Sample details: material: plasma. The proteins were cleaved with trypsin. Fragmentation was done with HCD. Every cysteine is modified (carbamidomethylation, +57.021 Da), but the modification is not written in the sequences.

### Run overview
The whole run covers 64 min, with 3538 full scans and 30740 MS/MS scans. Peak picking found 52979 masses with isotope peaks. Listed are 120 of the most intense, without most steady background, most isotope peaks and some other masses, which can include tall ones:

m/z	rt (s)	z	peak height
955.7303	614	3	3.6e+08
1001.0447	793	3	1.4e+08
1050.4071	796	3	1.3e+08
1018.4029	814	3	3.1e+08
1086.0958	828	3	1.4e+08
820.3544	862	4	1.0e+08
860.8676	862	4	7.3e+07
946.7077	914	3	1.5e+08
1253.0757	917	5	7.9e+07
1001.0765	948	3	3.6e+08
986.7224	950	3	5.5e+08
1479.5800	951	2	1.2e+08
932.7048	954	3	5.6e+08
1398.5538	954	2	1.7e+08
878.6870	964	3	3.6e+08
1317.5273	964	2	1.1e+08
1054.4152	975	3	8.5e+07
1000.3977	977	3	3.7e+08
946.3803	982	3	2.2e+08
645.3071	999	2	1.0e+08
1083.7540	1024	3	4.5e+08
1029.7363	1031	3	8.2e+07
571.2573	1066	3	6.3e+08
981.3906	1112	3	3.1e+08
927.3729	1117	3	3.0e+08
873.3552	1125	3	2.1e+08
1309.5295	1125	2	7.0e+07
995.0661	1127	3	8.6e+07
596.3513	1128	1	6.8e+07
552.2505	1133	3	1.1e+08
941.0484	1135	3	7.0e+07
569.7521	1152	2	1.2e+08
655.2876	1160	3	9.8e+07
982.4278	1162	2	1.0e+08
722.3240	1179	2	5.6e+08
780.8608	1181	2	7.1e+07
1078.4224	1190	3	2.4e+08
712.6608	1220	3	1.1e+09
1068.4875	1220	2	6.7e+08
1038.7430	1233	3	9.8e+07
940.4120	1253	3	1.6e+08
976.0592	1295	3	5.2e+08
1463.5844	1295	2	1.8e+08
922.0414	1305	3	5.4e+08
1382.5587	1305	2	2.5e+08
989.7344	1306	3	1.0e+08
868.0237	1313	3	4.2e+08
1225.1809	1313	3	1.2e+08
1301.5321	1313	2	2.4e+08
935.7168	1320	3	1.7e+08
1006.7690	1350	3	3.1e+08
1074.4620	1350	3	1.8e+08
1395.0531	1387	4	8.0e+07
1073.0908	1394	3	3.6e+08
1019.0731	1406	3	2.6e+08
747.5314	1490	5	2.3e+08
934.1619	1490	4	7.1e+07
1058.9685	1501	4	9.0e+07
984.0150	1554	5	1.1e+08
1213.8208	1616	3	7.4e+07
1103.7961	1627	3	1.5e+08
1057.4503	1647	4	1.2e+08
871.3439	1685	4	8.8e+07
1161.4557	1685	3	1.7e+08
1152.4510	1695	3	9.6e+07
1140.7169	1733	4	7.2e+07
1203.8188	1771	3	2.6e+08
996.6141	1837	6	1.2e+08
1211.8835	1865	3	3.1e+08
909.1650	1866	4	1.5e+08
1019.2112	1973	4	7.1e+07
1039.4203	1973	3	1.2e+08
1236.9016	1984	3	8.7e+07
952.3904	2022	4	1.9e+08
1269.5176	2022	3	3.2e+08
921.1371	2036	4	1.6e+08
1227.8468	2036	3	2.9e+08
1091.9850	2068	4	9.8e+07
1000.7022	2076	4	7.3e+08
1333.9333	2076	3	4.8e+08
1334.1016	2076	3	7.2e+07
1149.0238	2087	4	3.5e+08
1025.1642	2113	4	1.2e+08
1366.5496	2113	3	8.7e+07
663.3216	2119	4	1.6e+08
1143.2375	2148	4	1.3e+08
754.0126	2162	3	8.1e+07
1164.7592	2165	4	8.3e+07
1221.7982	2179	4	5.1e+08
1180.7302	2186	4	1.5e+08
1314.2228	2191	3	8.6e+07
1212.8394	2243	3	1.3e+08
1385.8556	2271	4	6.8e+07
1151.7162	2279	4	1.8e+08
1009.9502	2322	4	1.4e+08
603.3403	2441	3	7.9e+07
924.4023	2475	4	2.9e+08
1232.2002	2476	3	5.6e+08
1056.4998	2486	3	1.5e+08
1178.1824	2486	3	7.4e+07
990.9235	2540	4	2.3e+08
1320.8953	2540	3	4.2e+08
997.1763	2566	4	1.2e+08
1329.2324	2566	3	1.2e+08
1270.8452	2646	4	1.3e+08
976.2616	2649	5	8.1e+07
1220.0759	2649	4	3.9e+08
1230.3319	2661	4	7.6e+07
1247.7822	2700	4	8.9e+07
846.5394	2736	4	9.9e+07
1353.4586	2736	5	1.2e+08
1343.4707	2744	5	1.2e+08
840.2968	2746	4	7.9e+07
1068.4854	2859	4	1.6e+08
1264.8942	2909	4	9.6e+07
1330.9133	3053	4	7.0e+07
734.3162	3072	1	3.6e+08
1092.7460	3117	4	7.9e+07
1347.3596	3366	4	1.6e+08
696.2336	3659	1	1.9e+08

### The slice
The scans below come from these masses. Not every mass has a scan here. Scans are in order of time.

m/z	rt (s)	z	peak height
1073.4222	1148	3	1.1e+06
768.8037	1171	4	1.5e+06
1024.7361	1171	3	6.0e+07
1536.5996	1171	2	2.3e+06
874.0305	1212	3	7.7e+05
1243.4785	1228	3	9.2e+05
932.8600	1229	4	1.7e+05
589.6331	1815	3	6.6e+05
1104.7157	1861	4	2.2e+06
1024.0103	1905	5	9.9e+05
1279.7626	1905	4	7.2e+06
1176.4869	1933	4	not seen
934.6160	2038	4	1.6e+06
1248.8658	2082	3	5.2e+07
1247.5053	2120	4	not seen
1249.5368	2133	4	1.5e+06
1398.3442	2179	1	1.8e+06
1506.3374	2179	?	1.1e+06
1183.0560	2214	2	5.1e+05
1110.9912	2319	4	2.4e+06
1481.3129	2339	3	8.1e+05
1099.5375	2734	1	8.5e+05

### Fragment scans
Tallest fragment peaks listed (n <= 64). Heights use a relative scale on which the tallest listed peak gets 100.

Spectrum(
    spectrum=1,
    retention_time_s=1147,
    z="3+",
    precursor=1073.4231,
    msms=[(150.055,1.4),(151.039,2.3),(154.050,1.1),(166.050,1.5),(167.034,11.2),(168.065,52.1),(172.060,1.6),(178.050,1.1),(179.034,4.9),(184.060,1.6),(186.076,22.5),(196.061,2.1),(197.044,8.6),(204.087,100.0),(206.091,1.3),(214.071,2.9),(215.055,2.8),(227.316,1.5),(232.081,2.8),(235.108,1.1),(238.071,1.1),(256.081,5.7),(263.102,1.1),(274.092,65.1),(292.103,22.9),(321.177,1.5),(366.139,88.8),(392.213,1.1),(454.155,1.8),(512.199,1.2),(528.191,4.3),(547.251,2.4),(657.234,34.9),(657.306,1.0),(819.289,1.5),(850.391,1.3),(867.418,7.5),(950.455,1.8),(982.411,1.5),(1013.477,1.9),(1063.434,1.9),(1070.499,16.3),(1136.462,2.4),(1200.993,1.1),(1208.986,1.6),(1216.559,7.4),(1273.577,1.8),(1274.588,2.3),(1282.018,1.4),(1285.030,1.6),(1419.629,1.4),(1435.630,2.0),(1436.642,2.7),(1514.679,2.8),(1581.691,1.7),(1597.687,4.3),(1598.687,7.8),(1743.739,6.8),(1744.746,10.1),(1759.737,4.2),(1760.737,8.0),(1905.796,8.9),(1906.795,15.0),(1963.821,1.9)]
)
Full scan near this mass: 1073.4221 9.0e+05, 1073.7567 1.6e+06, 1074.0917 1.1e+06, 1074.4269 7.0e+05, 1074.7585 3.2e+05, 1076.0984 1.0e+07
Labelled peaks: 321.177 -> y3, 392.213 -> y4, 263.102 -> b2, 547.251 -> b5, 235.108 -> a2, 168.065 -> oxonium HexNAc-2H2O, 186.076 -> oxonium HexNAc-H2O, 204.087 -> oxonium HexNAc, 274.092 -> oxonium NeuAc-H2O, 292.103 -> oxonium NeuAc, 366.139 -> oxonium HexHexNAc, 512.199 -> oxonium HexHexNAcFuc, 528.191 -> oxonium Hex2HexNAc, 657.234 -> oxonium HexHexNAcNeuAc, 867.418 -> Y0, 1070.499 -> Y1, 1216.559 -> Y1+Fuc, 1273.577 -> Y2, 1419.629 -> Y2+Fuc, 1435.630 -> Y3, 1597.687 -> Y4, 1759.737 -> Y5, 1274.588 -> Y2 isotope, 1436.642 -> Y3 isotope, 1598.687 -> Y4 isotope, 1760.737 -> Y5 isotope
Shortlist:
  DFVN(HexNAc4Hex5Fuc1NeuAc2)ASSK (prob. 0.90)

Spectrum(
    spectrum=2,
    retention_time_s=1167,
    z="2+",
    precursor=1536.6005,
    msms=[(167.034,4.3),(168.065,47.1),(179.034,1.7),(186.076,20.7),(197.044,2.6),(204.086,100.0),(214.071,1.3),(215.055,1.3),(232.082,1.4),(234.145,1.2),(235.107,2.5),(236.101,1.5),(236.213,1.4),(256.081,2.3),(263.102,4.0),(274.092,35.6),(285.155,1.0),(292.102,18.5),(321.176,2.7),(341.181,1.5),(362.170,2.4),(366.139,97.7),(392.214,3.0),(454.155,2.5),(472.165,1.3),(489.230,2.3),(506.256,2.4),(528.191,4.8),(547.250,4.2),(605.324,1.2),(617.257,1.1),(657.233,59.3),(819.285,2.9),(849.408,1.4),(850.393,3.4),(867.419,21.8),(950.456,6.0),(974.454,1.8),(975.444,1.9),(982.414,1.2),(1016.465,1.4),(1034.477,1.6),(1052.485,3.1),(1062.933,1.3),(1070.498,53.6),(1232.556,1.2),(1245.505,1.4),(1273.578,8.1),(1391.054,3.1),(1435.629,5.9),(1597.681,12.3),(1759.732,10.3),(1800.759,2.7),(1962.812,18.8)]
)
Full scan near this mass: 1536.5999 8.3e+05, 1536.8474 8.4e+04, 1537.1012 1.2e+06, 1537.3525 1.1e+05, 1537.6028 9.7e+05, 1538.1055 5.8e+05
Labelled peaks: 234.145 -> y2, 321.176 -> y3, 392.214 -> y4, 506.256 -> y5, 605.324 -> y6, 263.102 -> b2, 362.170 -> b3, 547.250 -> b5, 489.230 -> y5-NH3, 617.257 -> b6-NH3, 235.107 -> a2, 168.065 -> oxonium HexNAc-2H2O, 186.076 -> oxonium HexNAc-H2O, 204.086 -> oxonium HexNAc, 274.092 -> oxonium NeuAc-H2O, 292.102 -> oxonium NeuAc, 366.139 -> oxonium HexHexNAc, 528.191 -> oxonium Hex2HexNAc, 657.233 -> oxonium HexHexNAcNeuAc, 867.419 -> Y0, 1070.498 -> Y1, 1273.578 -> Y2, 1435.629 -> Y3, 1597.681 -> Y4, 1759.732 -> Y5, 285.155 -> int VNA
Shortlist:
  DFVN(HexNAc4Hex5NeuAc2)ASSK (prob. 0.90)

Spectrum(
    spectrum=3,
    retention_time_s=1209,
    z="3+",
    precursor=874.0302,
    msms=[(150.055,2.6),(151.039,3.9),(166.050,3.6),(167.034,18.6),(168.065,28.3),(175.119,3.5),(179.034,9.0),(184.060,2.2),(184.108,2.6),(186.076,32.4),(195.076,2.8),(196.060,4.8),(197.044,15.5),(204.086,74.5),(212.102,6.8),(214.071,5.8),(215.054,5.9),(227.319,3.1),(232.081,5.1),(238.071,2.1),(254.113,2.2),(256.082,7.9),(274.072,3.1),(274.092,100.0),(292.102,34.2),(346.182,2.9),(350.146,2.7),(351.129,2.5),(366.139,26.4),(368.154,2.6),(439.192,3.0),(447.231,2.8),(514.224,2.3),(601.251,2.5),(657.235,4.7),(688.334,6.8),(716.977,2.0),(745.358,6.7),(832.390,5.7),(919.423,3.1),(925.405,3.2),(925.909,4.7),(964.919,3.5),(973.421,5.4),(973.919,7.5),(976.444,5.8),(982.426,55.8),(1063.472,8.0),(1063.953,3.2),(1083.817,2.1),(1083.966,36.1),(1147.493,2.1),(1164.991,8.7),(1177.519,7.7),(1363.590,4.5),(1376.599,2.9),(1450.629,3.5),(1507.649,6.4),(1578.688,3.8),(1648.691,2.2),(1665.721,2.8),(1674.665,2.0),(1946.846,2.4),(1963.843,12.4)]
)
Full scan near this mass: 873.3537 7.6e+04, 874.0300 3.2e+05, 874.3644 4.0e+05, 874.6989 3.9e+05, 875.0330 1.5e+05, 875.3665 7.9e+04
Labelled peaks: 175.119 -> y1, 346.182 -> y3, 447.231 -> y4, 688.334 -> y7, 745.358 -> y8, 832.390 -> y9, 919.423 -> y10, 976.444 -> y11, 1063.472 -> y12, 1177.519 -> y13, 1363.590 -> y14, 1450.629 -> y15, 1507.649 -> y16, 1578.688 -> y17, 1665.721 -> y18, 925.405 -> y20^2+, 212.102 -> b2, 514.224 -> b6, 601.251 -> b7, 1648.691 -> y18-NH3, 195.076 -> b2-NH3, 368.154 -> b4-H2O, 439.192 -> b5-H2O, 184.108 -> a2, 168.065 -> oxonium HexNAc-2H2O, 186.076 -> oxonium HexNAc-H2O, 204.086 -> oxonium HexNAc, 274.092 -> oxonium NeuAc-H2O, 292.102 -> oxonium NeuAc, 366.139 -> oxonium HexHexNAc, 657.235 -> oxonium HexHexNAcNeuAc, 982.426 -> Y0^2+, 1083.966 -> Y1^2+, 1963.843 -> Y0, 925.909 -> y20^2+ isotope
Shortlist:
  NPSSAGSWNSGSSGPGSTGNR plus O-linked sugar of composition HexNAc1Hex1NeuAc1 (+656.228 Da), site not determined (prob. 0.90)

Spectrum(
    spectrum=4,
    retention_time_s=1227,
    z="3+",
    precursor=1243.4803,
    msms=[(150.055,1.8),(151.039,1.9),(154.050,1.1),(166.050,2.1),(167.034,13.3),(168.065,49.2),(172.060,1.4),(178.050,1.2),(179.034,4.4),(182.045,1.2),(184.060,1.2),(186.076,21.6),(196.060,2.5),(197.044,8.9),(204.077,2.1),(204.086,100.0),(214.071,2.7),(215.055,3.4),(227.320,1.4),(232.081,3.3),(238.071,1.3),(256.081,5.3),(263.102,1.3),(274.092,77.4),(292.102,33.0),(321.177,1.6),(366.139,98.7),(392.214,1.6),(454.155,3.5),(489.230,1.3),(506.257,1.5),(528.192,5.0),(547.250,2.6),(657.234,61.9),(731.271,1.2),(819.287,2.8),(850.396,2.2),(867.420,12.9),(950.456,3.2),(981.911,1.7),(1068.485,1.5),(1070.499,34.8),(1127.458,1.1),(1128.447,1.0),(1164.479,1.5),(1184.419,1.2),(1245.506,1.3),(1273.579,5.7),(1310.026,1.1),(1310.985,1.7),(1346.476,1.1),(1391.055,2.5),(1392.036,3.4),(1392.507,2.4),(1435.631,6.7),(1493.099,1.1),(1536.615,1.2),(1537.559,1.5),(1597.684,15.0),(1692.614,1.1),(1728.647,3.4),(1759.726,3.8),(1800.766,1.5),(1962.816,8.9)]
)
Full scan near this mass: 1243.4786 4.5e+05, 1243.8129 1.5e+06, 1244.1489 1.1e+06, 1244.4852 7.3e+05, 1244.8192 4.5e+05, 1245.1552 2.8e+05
Labelled peaks: 321.177 -> y3, 392.214 -> y4, 506.257 -> y5, 263.102 -> b2, 547.250 -> b5, 489.230 -> y5-NH3, 168.065 -> oxonium HexNAc-2H2O, 186.076 -> oxonium HexNAc-H2O, 204.086 -> oxonium HexNAc, 274.092 -> oxonium NeuAc-H2O, 292.102 -> oxonium NeuAc, 366.139 -> oxonium HexHexNAc, 528.192 -> oxonium Hex2HexNAc, 657.234 -> oxonium HexHexNAcNeuAc, 867.420 -> Y0, 1070.499 -> Y1, 1273.579 -> Y2, 1435.631 -> Y3, 1597.684 -> Y4, 1759.726 -> Y5
Shortlist:
  DFVN(HexNAc5Hex6NeuAc3)ASSK (prob. 0.90)

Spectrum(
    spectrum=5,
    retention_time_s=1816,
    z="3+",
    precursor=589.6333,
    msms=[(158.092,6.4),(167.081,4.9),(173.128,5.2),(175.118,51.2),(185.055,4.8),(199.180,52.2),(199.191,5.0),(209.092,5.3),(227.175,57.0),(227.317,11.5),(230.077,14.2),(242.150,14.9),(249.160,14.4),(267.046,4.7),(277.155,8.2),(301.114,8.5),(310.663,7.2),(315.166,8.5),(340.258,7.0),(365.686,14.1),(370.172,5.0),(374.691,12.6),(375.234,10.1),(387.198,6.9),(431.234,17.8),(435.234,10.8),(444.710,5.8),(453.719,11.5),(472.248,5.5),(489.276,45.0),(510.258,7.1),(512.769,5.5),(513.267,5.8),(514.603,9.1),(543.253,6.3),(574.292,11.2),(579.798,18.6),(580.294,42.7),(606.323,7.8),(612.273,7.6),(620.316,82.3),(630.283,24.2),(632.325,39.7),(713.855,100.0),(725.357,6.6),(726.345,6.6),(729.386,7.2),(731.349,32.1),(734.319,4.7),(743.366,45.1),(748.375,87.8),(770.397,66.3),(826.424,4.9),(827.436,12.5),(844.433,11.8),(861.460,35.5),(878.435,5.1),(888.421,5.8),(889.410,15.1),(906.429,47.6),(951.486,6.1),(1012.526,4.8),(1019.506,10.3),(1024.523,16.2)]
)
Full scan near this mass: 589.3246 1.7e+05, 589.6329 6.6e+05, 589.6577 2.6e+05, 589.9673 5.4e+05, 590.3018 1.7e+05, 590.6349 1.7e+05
Labelled peaks: 175.118 -> y1, 375.234 -> y3, 489.276 -> y4, 620.316 -> y5, 310.663 -> y5^2+, 748.375 -> y6, 374.691 -> y6^2+, 861.460 -> y7, 431.234 -> y7^2+, 1024.523 -> y8, 512.769 -> y8^2+, 826.424 -> y14^2+, 230.077 -> b2, 301.114 -> b3, 543.253 -> b5, 630.283 -> b6, 743.366 -> b7, 906.429 -> b8, 453.719 -> b8^2+, 1019.506 -> b9, 510.258 -> b9^2+, 574.292 -> b10^2+, 158.092 -> y1-NH3, 472.248 -> y4-NH3, 731.349 -> y6-NH3, 365.686 -> y6-H2O^2+, 844.433 -> y7-NH3, 612.273 -> b6-H2O, 725.357 -> b7-H2O, 726.345 -> b7-NH3, 888.421 -> b8-H2O, 889.410 -> b8-NH3, 444.710 -> b8-H2O^2+, 878.435 -> a8, 242.150 -> int LQ, 249.160 -> int LY-CO, 277.155 -> int LY, 315.166 -> int NSL, 513.267 -> y8^2+ isotope
Shortlist:
  DNAKNSLYLQMNSLR (prob. 0.99)

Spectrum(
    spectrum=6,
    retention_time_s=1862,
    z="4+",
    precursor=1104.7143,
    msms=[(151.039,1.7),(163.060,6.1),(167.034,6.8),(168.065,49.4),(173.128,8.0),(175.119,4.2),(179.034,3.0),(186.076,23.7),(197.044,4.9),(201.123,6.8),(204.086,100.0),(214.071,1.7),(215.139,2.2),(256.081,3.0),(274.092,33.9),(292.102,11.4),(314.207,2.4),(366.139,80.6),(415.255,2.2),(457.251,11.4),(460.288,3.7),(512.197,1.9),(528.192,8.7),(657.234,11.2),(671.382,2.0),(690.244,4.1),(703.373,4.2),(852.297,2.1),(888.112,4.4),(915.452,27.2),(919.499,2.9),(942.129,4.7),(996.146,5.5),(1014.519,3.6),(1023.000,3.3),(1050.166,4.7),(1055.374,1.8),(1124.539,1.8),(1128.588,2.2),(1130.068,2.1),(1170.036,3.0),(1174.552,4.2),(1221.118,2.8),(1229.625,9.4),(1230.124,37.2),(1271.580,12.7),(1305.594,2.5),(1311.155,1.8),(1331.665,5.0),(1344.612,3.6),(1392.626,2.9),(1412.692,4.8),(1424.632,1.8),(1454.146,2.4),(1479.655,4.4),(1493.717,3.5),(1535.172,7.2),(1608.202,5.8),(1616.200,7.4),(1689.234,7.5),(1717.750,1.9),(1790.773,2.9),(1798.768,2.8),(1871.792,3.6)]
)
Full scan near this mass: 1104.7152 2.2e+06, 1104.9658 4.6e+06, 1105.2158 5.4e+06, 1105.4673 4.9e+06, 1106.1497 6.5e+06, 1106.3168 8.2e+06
Labelled peaks: 175.119 -> y1, 460.288 -> y4, 703.373 -> y6, 915.452 -> y8, 1014.519 -> y9, 1174.552 -> y10, 1305.594 -> y11, 1392.626 -> y12, 1479.655 -> y13, 1424.632 -> b13, 168.065 -> oxonium HexNAc-2H2O, 186.076 -> oxonium HexNAc-H2O, 204.086 -> oxonium HexNAc, 366.139 -> oxonium HexHexNAc, 512.197 -> oxonium HexHexNAcFuc, 528.192 -> oxonium Hex2HexNAc, 1170.036 -> Y0^2+, 1271.580 -> Y1^2+, 1344.612 -> Y1+Fuc^2+, 1454.146 -> Y3^2+, 1535.172 -> Y4^2+, 1616.200 -> Y5^2+, 215.139 -> int LT
Shortlist:
  GLTFQQNASSMCVPDQDTAIR with an N-glycan of about 2077 Da, composition not settled (prob. 0.90)

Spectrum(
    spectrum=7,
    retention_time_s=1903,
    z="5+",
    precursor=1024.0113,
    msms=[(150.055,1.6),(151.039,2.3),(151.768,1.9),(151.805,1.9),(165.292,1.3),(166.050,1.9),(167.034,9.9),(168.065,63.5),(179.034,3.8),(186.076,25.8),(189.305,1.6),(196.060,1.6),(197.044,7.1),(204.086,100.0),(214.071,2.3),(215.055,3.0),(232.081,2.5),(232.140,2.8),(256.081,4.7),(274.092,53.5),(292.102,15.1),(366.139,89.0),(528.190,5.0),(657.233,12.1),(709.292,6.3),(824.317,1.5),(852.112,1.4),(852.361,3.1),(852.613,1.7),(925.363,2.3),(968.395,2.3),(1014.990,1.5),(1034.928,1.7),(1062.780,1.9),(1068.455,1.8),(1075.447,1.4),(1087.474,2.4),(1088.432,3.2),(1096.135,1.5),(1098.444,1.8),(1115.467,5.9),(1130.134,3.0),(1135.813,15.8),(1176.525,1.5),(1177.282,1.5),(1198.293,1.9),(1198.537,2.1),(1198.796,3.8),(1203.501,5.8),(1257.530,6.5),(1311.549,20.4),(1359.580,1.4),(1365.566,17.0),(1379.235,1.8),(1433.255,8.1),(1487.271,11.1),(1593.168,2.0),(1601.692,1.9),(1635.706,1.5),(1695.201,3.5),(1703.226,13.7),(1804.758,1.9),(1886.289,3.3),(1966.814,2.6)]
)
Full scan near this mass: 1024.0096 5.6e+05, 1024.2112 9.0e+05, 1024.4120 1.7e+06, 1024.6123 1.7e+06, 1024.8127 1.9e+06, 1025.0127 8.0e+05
Labelled peaks: 232.140 -> y2, 709.292 -> y6, 824.317 -> y7, 925.363 -> y8, 1088.432 -> y9, 968.395 -> b10, 1115.467 -> b11, 1359.580 -> b13, 1635.706 -> b15, 1257.530 -> y20-H2O^2+, 1098.444 -> b11-NH3, 1087.474 -> a11, 168.065 -> oxonium HexNAc-2H2O, 186.076 -> oxonium HexNAc-H2O, 204.086 -> oxonium HexNAc, 274.092 -> oxonium NeuAc-H2O, 292.102 -> oxonium NeuAc, 366.139 -> oxonium HexHexNAc, 528.190 -> oxonium Hex2HexNAc, 657.233 -> oxonium HexHexNAcNeuAc, 852.112 -> Y1^4+, 1135.813 -> Y1^3+, 1203.501 -> Y2^3+, 1311.549 -> Y4^3+, 1365.566 -> Y5^3+, 1601.692 -> Y0^2+, 1703.226 -> Y1^2+, 1804.758 -> Y2^2+, 1966.814 -> Y4^2+, 852.361 -> Y1^4+ isotope, 852.613 -> Y1^4+ 2nd isotope
Shortlist:
  GGNSNGALCHFPFLYNNHN(HexNAc4Hex5NeuAc1)YTDCTSEGR (prob. 0.90)

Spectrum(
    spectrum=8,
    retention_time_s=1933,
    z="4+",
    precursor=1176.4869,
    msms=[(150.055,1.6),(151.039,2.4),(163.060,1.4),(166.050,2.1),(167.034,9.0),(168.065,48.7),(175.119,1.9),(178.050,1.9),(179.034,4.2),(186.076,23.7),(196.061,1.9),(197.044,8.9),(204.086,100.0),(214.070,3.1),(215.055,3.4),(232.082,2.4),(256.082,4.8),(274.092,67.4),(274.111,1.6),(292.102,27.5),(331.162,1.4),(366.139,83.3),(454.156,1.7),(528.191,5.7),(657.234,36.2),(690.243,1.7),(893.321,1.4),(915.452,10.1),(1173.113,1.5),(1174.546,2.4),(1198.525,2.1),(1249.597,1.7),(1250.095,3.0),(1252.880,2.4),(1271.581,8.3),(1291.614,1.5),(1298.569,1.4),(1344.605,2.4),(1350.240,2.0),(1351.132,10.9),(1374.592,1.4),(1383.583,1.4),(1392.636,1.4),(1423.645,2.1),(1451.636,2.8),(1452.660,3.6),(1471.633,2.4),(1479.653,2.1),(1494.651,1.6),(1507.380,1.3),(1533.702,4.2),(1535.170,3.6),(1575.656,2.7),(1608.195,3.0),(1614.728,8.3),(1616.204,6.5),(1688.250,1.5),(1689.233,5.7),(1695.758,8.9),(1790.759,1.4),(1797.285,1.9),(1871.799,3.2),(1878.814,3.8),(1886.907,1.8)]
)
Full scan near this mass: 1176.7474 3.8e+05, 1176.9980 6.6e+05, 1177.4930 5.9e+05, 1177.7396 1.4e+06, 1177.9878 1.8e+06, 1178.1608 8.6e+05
Labelled peaks: 175.119 -> y1, 915.452 -> y8, 1174.546 -> y10, 1392.636 -> y12, 1479.653 -> y13, 168.065 -> oxonium HexNAc-2H2O, 186.076 -> oxonium HexNAc-H2O, 204.086 -> oxonium HexNAc, 366.139 -> oxonium HexHexNAc, 528.191 -> oxonium Hex2HexNAc, 1271.581 -> Y1^2+, 1344.605 -> Y1+Fuc^2+, 1535.170 -> Y4^2+, 1616.204 -> Y5^2+
Shortlist:
  GLTFQQNASSMCVPDQDTAIR carrying about 2362 Da of N-glycan of unsettled composition, taking the precursor as the M+2 isotope peak (prob. 0.90)

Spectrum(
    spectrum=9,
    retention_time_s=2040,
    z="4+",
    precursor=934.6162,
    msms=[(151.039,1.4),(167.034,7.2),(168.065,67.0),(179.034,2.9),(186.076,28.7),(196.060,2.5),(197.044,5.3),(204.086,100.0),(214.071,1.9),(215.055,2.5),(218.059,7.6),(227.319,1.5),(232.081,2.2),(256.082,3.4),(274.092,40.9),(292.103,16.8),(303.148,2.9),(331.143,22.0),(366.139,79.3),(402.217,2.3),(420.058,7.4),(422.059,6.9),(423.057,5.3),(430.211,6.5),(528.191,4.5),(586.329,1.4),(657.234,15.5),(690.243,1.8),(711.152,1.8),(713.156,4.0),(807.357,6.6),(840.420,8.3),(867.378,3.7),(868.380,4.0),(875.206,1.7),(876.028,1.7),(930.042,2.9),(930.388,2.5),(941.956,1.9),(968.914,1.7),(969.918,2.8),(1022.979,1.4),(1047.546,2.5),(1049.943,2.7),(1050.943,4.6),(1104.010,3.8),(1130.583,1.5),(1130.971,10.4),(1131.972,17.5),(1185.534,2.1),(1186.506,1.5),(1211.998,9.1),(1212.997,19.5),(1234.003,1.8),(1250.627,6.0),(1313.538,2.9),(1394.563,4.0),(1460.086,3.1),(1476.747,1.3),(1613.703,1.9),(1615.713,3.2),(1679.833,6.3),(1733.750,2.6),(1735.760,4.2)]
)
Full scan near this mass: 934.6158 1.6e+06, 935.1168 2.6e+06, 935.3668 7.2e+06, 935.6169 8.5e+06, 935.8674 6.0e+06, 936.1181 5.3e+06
Labelled peaks: no ion series assigned
Shortlist: none found

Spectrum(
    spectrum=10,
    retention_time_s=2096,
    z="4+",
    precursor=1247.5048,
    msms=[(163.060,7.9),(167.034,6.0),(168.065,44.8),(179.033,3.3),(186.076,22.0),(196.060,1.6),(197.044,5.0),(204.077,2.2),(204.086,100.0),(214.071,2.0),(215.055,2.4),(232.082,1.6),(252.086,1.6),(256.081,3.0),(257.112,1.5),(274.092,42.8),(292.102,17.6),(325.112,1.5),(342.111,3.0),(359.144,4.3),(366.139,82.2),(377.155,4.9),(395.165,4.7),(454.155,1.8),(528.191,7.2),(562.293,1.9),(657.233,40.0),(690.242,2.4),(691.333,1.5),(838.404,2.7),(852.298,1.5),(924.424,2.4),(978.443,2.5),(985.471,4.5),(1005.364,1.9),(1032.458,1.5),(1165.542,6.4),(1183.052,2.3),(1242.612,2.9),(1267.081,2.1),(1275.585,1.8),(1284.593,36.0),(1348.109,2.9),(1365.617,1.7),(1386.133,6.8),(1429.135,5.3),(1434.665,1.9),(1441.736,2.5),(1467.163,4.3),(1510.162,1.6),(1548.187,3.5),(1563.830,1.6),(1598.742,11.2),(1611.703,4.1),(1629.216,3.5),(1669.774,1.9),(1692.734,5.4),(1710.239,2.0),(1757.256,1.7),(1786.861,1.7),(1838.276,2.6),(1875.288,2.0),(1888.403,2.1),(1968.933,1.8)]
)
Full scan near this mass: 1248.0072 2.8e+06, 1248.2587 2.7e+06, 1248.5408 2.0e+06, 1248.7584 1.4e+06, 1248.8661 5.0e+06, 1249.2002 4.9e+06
Labelled peaks: no ion series assigned
Shortlist: unassigned

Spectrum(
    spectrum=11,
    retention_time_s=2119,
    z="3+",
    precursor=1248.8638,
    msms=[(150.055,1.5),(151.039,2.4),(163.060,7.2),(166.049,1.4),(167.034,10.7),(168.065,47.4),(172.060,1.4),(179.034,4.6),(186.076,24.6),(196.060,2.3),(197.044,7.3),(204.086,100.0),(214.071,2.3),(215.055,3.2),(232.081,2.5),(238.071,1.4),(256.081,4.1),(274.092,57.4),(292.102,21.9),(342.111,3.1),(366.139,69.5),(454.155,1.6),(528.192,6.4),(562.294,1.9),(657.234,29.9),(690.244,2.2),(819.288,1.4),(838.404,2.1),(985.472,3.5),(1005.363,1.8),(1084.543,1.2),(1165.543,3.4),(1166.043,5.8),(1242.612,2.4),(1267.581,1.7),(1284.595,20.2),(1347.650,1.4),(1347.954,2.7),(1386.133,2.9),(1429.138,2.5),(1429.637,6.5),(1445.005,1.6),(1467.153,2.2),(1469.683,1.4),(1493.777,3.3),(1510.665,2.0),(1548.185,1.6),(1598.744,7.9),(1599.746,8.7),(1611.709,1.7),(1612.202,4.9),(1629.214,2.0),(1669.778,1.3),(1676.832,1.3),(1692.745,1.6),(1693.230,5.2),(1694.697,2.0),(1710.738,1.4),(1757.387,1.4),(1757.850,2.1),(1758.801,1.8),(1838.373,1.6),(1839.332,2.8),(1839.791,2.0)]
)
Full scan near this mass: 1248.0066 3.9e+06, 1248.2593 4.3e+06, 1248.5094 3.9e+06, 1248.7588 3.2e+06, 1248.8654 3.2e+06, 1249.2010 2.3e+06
Labelled peaks: no ion series assigned
Shortlist: unknown

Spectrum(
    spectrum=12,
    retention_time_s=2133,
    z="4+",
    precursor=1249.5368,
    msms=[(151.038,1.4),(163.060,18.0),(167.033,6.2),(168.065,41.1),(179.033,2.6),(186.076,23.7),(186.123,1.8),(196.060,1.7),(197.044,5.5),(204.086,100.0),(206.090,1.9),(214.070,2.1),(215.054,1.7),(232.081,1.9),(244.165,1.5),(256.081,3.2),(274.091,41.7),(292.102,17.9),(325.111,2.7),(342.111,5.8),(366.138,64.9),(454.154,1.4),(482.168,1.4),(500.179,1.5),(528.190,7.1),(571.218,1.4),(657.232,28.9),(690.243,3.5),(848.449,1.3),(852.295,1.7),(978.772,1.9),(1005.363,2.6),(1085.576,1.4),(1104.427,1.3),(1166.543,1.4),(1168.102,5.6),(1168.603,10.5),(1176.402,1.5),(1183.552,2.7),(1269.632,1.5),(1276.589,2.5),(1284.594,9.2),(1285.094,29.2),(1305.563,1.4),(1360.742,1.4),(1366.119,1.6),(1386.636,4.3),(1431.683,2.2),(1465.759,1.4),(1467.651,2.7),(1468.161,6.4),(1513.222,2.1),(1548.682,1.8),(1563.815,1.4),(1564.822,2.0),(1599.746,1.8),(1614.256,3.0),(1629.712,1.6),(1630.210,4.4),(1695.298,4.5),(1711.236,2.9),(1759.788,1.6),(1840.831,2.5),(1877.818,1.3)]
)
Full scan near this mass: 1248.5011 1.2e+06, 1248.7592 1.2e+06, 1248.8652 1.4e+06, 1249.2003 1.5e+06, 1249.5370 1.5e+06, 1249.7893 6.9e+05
Labelled peaks: no ion series assigned
Shortlist: unassigned

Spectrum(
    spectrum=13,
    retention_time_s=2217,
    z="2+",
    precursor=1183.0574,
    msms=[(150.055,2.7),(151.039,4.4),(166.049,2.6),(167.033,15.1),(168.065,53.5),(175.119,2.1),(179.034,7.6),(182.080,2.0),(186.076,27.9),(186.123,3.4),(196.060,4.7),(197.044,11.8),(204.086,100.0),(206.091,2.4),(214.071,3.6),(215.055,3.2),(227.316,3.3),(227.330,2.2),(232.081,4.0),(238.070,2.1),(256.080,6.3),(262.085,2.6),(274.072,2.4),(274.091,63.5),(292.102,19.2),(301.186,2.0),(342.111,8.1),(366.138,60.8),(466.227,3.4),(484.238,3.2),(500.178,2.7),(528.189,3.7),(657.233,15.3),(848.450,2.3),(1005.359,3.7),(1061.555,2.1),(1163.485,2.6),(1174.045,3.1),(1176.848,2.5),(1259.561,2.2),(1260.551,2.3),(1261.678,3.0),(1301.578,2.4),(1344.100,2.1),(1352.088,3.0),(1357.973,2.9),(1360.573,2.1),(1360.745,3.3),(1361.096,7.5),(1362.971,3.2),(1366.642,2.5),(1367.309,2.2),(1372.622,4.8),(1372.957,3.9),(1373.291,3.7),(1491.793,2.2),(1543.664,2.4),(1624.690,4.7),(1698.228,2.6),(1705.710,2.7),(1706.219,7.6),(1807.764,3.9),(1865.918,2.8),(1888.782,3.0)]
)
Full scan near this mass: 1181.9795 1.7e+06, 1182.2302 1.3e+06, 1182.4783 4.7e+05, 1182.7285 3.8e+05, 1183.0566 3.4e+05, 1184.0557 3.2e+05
Labelled peaks: 182.080 -> y1, 342.111 -> y2, 500.178 -> y4, 1005.359 -> y9, 848.450 -> b8, 1061.555 -> b10, 1261.678 -> b12, 1360.745 -> b13, 1491.793 -> b14, 1865.918 -> b18, 1174.045 -> p-H2O^2+
Shortlist:
  STGKPTLYNVSLVMSDTAGTCY (prob. 0.90)

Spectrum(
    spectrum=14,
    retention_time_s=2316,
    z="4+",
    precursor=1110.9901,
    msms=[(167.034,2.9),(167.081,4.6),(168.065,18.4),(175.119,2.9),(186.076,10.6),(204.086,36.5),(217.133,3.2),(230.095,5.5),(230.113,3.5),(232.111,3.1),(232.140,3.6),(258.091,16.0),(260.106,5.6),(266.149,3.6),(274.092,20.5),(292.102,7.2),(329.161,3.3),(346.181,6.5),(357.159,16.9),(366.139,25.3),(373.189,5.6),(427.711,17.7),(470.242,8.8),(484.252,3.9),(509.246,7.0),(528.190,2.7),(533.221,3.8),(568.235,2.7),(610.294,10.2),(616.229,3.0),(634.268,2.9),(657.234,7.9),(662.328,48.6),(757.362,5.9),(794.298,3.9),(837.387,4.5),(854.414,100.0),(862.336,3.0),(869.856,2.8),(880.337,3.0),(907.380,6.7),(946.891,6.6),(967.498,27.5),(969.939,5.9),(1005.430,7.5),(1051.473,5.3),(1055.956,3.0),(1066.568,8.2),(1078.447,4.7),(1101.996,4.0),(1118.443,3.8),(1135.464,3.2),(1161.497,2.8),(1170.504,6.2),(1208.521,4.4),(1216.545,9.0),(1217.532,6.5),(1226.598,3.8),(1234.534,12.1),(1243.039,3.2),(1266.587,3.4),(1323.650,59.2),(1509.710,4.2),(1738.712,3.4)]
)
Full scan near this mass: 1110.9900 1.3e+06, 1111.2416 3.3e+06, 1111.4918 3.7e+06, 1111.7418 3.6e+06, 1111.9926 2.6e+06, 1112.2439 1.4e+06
Labelled peaks: 175.119 -> y1, 232.140 -> y2, 346.181 -> y3, 509.246 -> y4, 610.294 -> y5, 757.362 -> y6, 854.414 -> y7, 427.711 -> y7^2+, 967.498 -> y8, 484.252 -> y8^2+, 1066.568 -> y9, 1226.598 -> y10, 1323.650 -> y11, 662.328 -> y11^2+, 1509.710 -> y13, 969.939 -> y18^2+, 1051.473 -> y19^2+, 1101.996 -> y20^2+, 1216.545 -> y22^2+, 260.106 -> b2, 373.189 -> b3, 533.221 -> b4, 634.268 -> b5, 794.298 -> b6, 907.380 -> b7, 1078.447 -> b9, 1135.464 -> b10, 1234.534 -> b11, 1738.712 -> b15, 837.387 -> y7-NH3, 1118.443 -> b10-NH3, 232.111 -> a2, 230.095 -> int PC-CO, 230.113 -> int TQ, 258.091 -> int PC, 357.159 -> int PCV, 470.242 -> int PCVL
Shortlist:
  QMLCTCLGNGVSCQETAVTQTYGGNSNGEPCVLPFTYNGR (prob. 0.98)

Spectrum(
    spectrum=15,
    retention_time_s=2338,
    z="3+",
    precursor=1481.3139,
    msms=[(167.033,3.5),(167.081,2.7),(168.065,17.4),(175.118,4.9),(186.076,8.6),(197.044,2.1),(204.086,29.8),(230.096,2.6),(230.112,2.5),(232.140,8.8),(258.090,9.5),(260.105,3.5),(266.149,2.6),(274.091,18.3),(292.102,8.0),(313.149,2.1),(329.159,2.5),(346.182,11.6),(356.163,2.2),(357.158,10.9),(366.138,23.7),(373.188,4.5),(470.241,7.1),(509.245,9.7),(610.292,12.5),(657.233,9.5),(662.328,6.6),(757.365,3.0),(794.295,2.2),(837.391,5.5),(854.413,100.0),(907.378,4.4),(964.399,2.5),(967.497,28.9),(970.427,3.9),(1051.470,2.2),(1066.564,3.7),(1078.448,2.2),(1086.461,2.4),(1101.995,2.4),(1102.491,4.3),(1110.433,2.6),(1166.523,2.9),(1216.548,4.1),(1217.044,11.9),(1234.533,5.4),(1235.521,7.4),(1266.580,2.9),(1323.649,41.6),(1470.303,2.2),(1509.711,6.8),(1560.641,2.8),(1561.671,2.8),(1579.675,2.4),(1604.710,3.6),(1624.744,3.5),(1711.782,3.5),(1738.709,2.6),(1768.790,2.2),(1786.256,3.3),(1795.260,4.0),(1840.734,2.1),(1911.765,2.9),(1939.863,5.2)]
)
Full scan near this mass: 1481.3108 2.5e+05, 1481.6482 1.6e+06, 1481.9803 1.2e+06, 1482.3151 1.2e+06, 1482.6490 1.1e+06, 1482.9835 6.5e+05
Relative to scan 14, the neutral mass is about 0.99 Da heavier. The peaks in common include scan 14's y5, y6, y7, y8, y9, y11, y11^2+ and y13. Shifted by that mass, divided by the ion's charge: that scan's y18^2+ to 970.427, y20^2+ to 1102.491, y22^2+ to 1217.044.
Labelled peaks: 175.118 -> y1, 232.140 -> y2, 346.182 -> y3, 509.245 -> y4, 610.292 -> y5, 757.365 -> y6, 854.413 -> y7, 967.497 -> y8, 1066.564 -> y9, 1323.649 -> y11, 662.328 -> y11^2+, 1509.711 -> y13, 1624.744 -> y14, 1711.782 -> y15, 1939.863 -> y18, 970.427 -> y18^2+, 1102.491 -> y20^2+, 1166.523 -> y21^2+, 1217.044 -> y22^2+, 1266.580 -> y23^2+, 1604.710 -> y29^2+, 260.105 -> b2, 373.188 -> b3, 794.295 -> b6, 907.378 -> b7, 964.399 -> b8, 1078.448 -> b9, 1234.533 -> b11, 1738.709 -> b15, 329.159 -> y3-NH3, 837.391 -> y7-NH3, 356.163 -> b3-NH3, 230.096 -> int PC-CO, 230.112 -> int TQ, 258.090 -> int PC, 357.158 -> int PCV, 470.241 -> int PCVL
Shortlist:
  QMLCTCLGNGVSCQETAVTQTYGGNSN(deam)GEPCVLPFTYNGR (prob. 0.98)

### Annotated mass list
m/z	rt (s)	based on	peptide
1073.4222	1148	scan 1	DFVN(HexNAc4Hex5Fuc1NeuAc2)ASSK
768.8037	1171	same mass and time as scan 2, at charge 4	DFVN(HexNAc4Hex5NeuAc2)ASSK
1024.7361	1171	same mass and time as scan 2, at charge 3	DFVN(HexNAc4Hex5NeuAc2)ASSK
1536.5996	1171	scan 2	DFVN(HexNAc4Hex5NeuAc2)ASSK
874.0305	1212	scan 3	NPSSAGSWNSGSSGPGSTGNR, carrying O-linked sugar of composition HexNAc1Hex1NeuAc1 (+656.228 Da) at an undetermined site
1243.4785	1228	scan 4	DFVN(HexNAc5Hex6NeuAc3)ASSK
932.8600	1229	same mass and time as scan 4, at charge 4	DFVN(HexNAc5Hex6NeuAc3)ASSK
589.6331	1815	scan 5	DNAKNSLYLQMNSLR
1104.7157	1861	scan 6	GLTFQQNASSMCVPDQDTAIR with an N-glycan of about 2077 Da, composition not settled
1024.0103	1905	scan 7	GGNSNGALCHFPFLYNNHN(HexNAc4Hex5NeuAc1)YTDCTSEGR
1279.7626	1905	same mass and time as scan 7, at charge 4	GGNSNGALCHFPFLYNNHN(HexNAc4Hex5NeuAc1)YTDCTSEGR
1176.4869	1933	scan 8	GLTFQQNASSMCVPDQDTAIR, glycosylated (about 2362 Da of glycan, composition uncertain), taking the precursor as the M+2 isotope peak
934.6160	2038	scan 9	no label
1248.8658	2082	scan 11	no label
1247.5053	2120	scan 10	no label
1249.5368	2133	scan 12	no label
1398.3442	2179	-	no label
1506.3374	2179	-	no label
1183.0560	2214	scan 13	STGKPTLYNVSLVMSDTAGTCY
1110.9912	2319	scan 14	QMLCTCLGNGVSCQETAVTQTYGGNSNGEPCVLPFTYNGR
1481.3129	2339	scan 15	QMLCTCLGNGVSCQETAVTQTYGGNSN(deam)GEPCVLPFTYNGR
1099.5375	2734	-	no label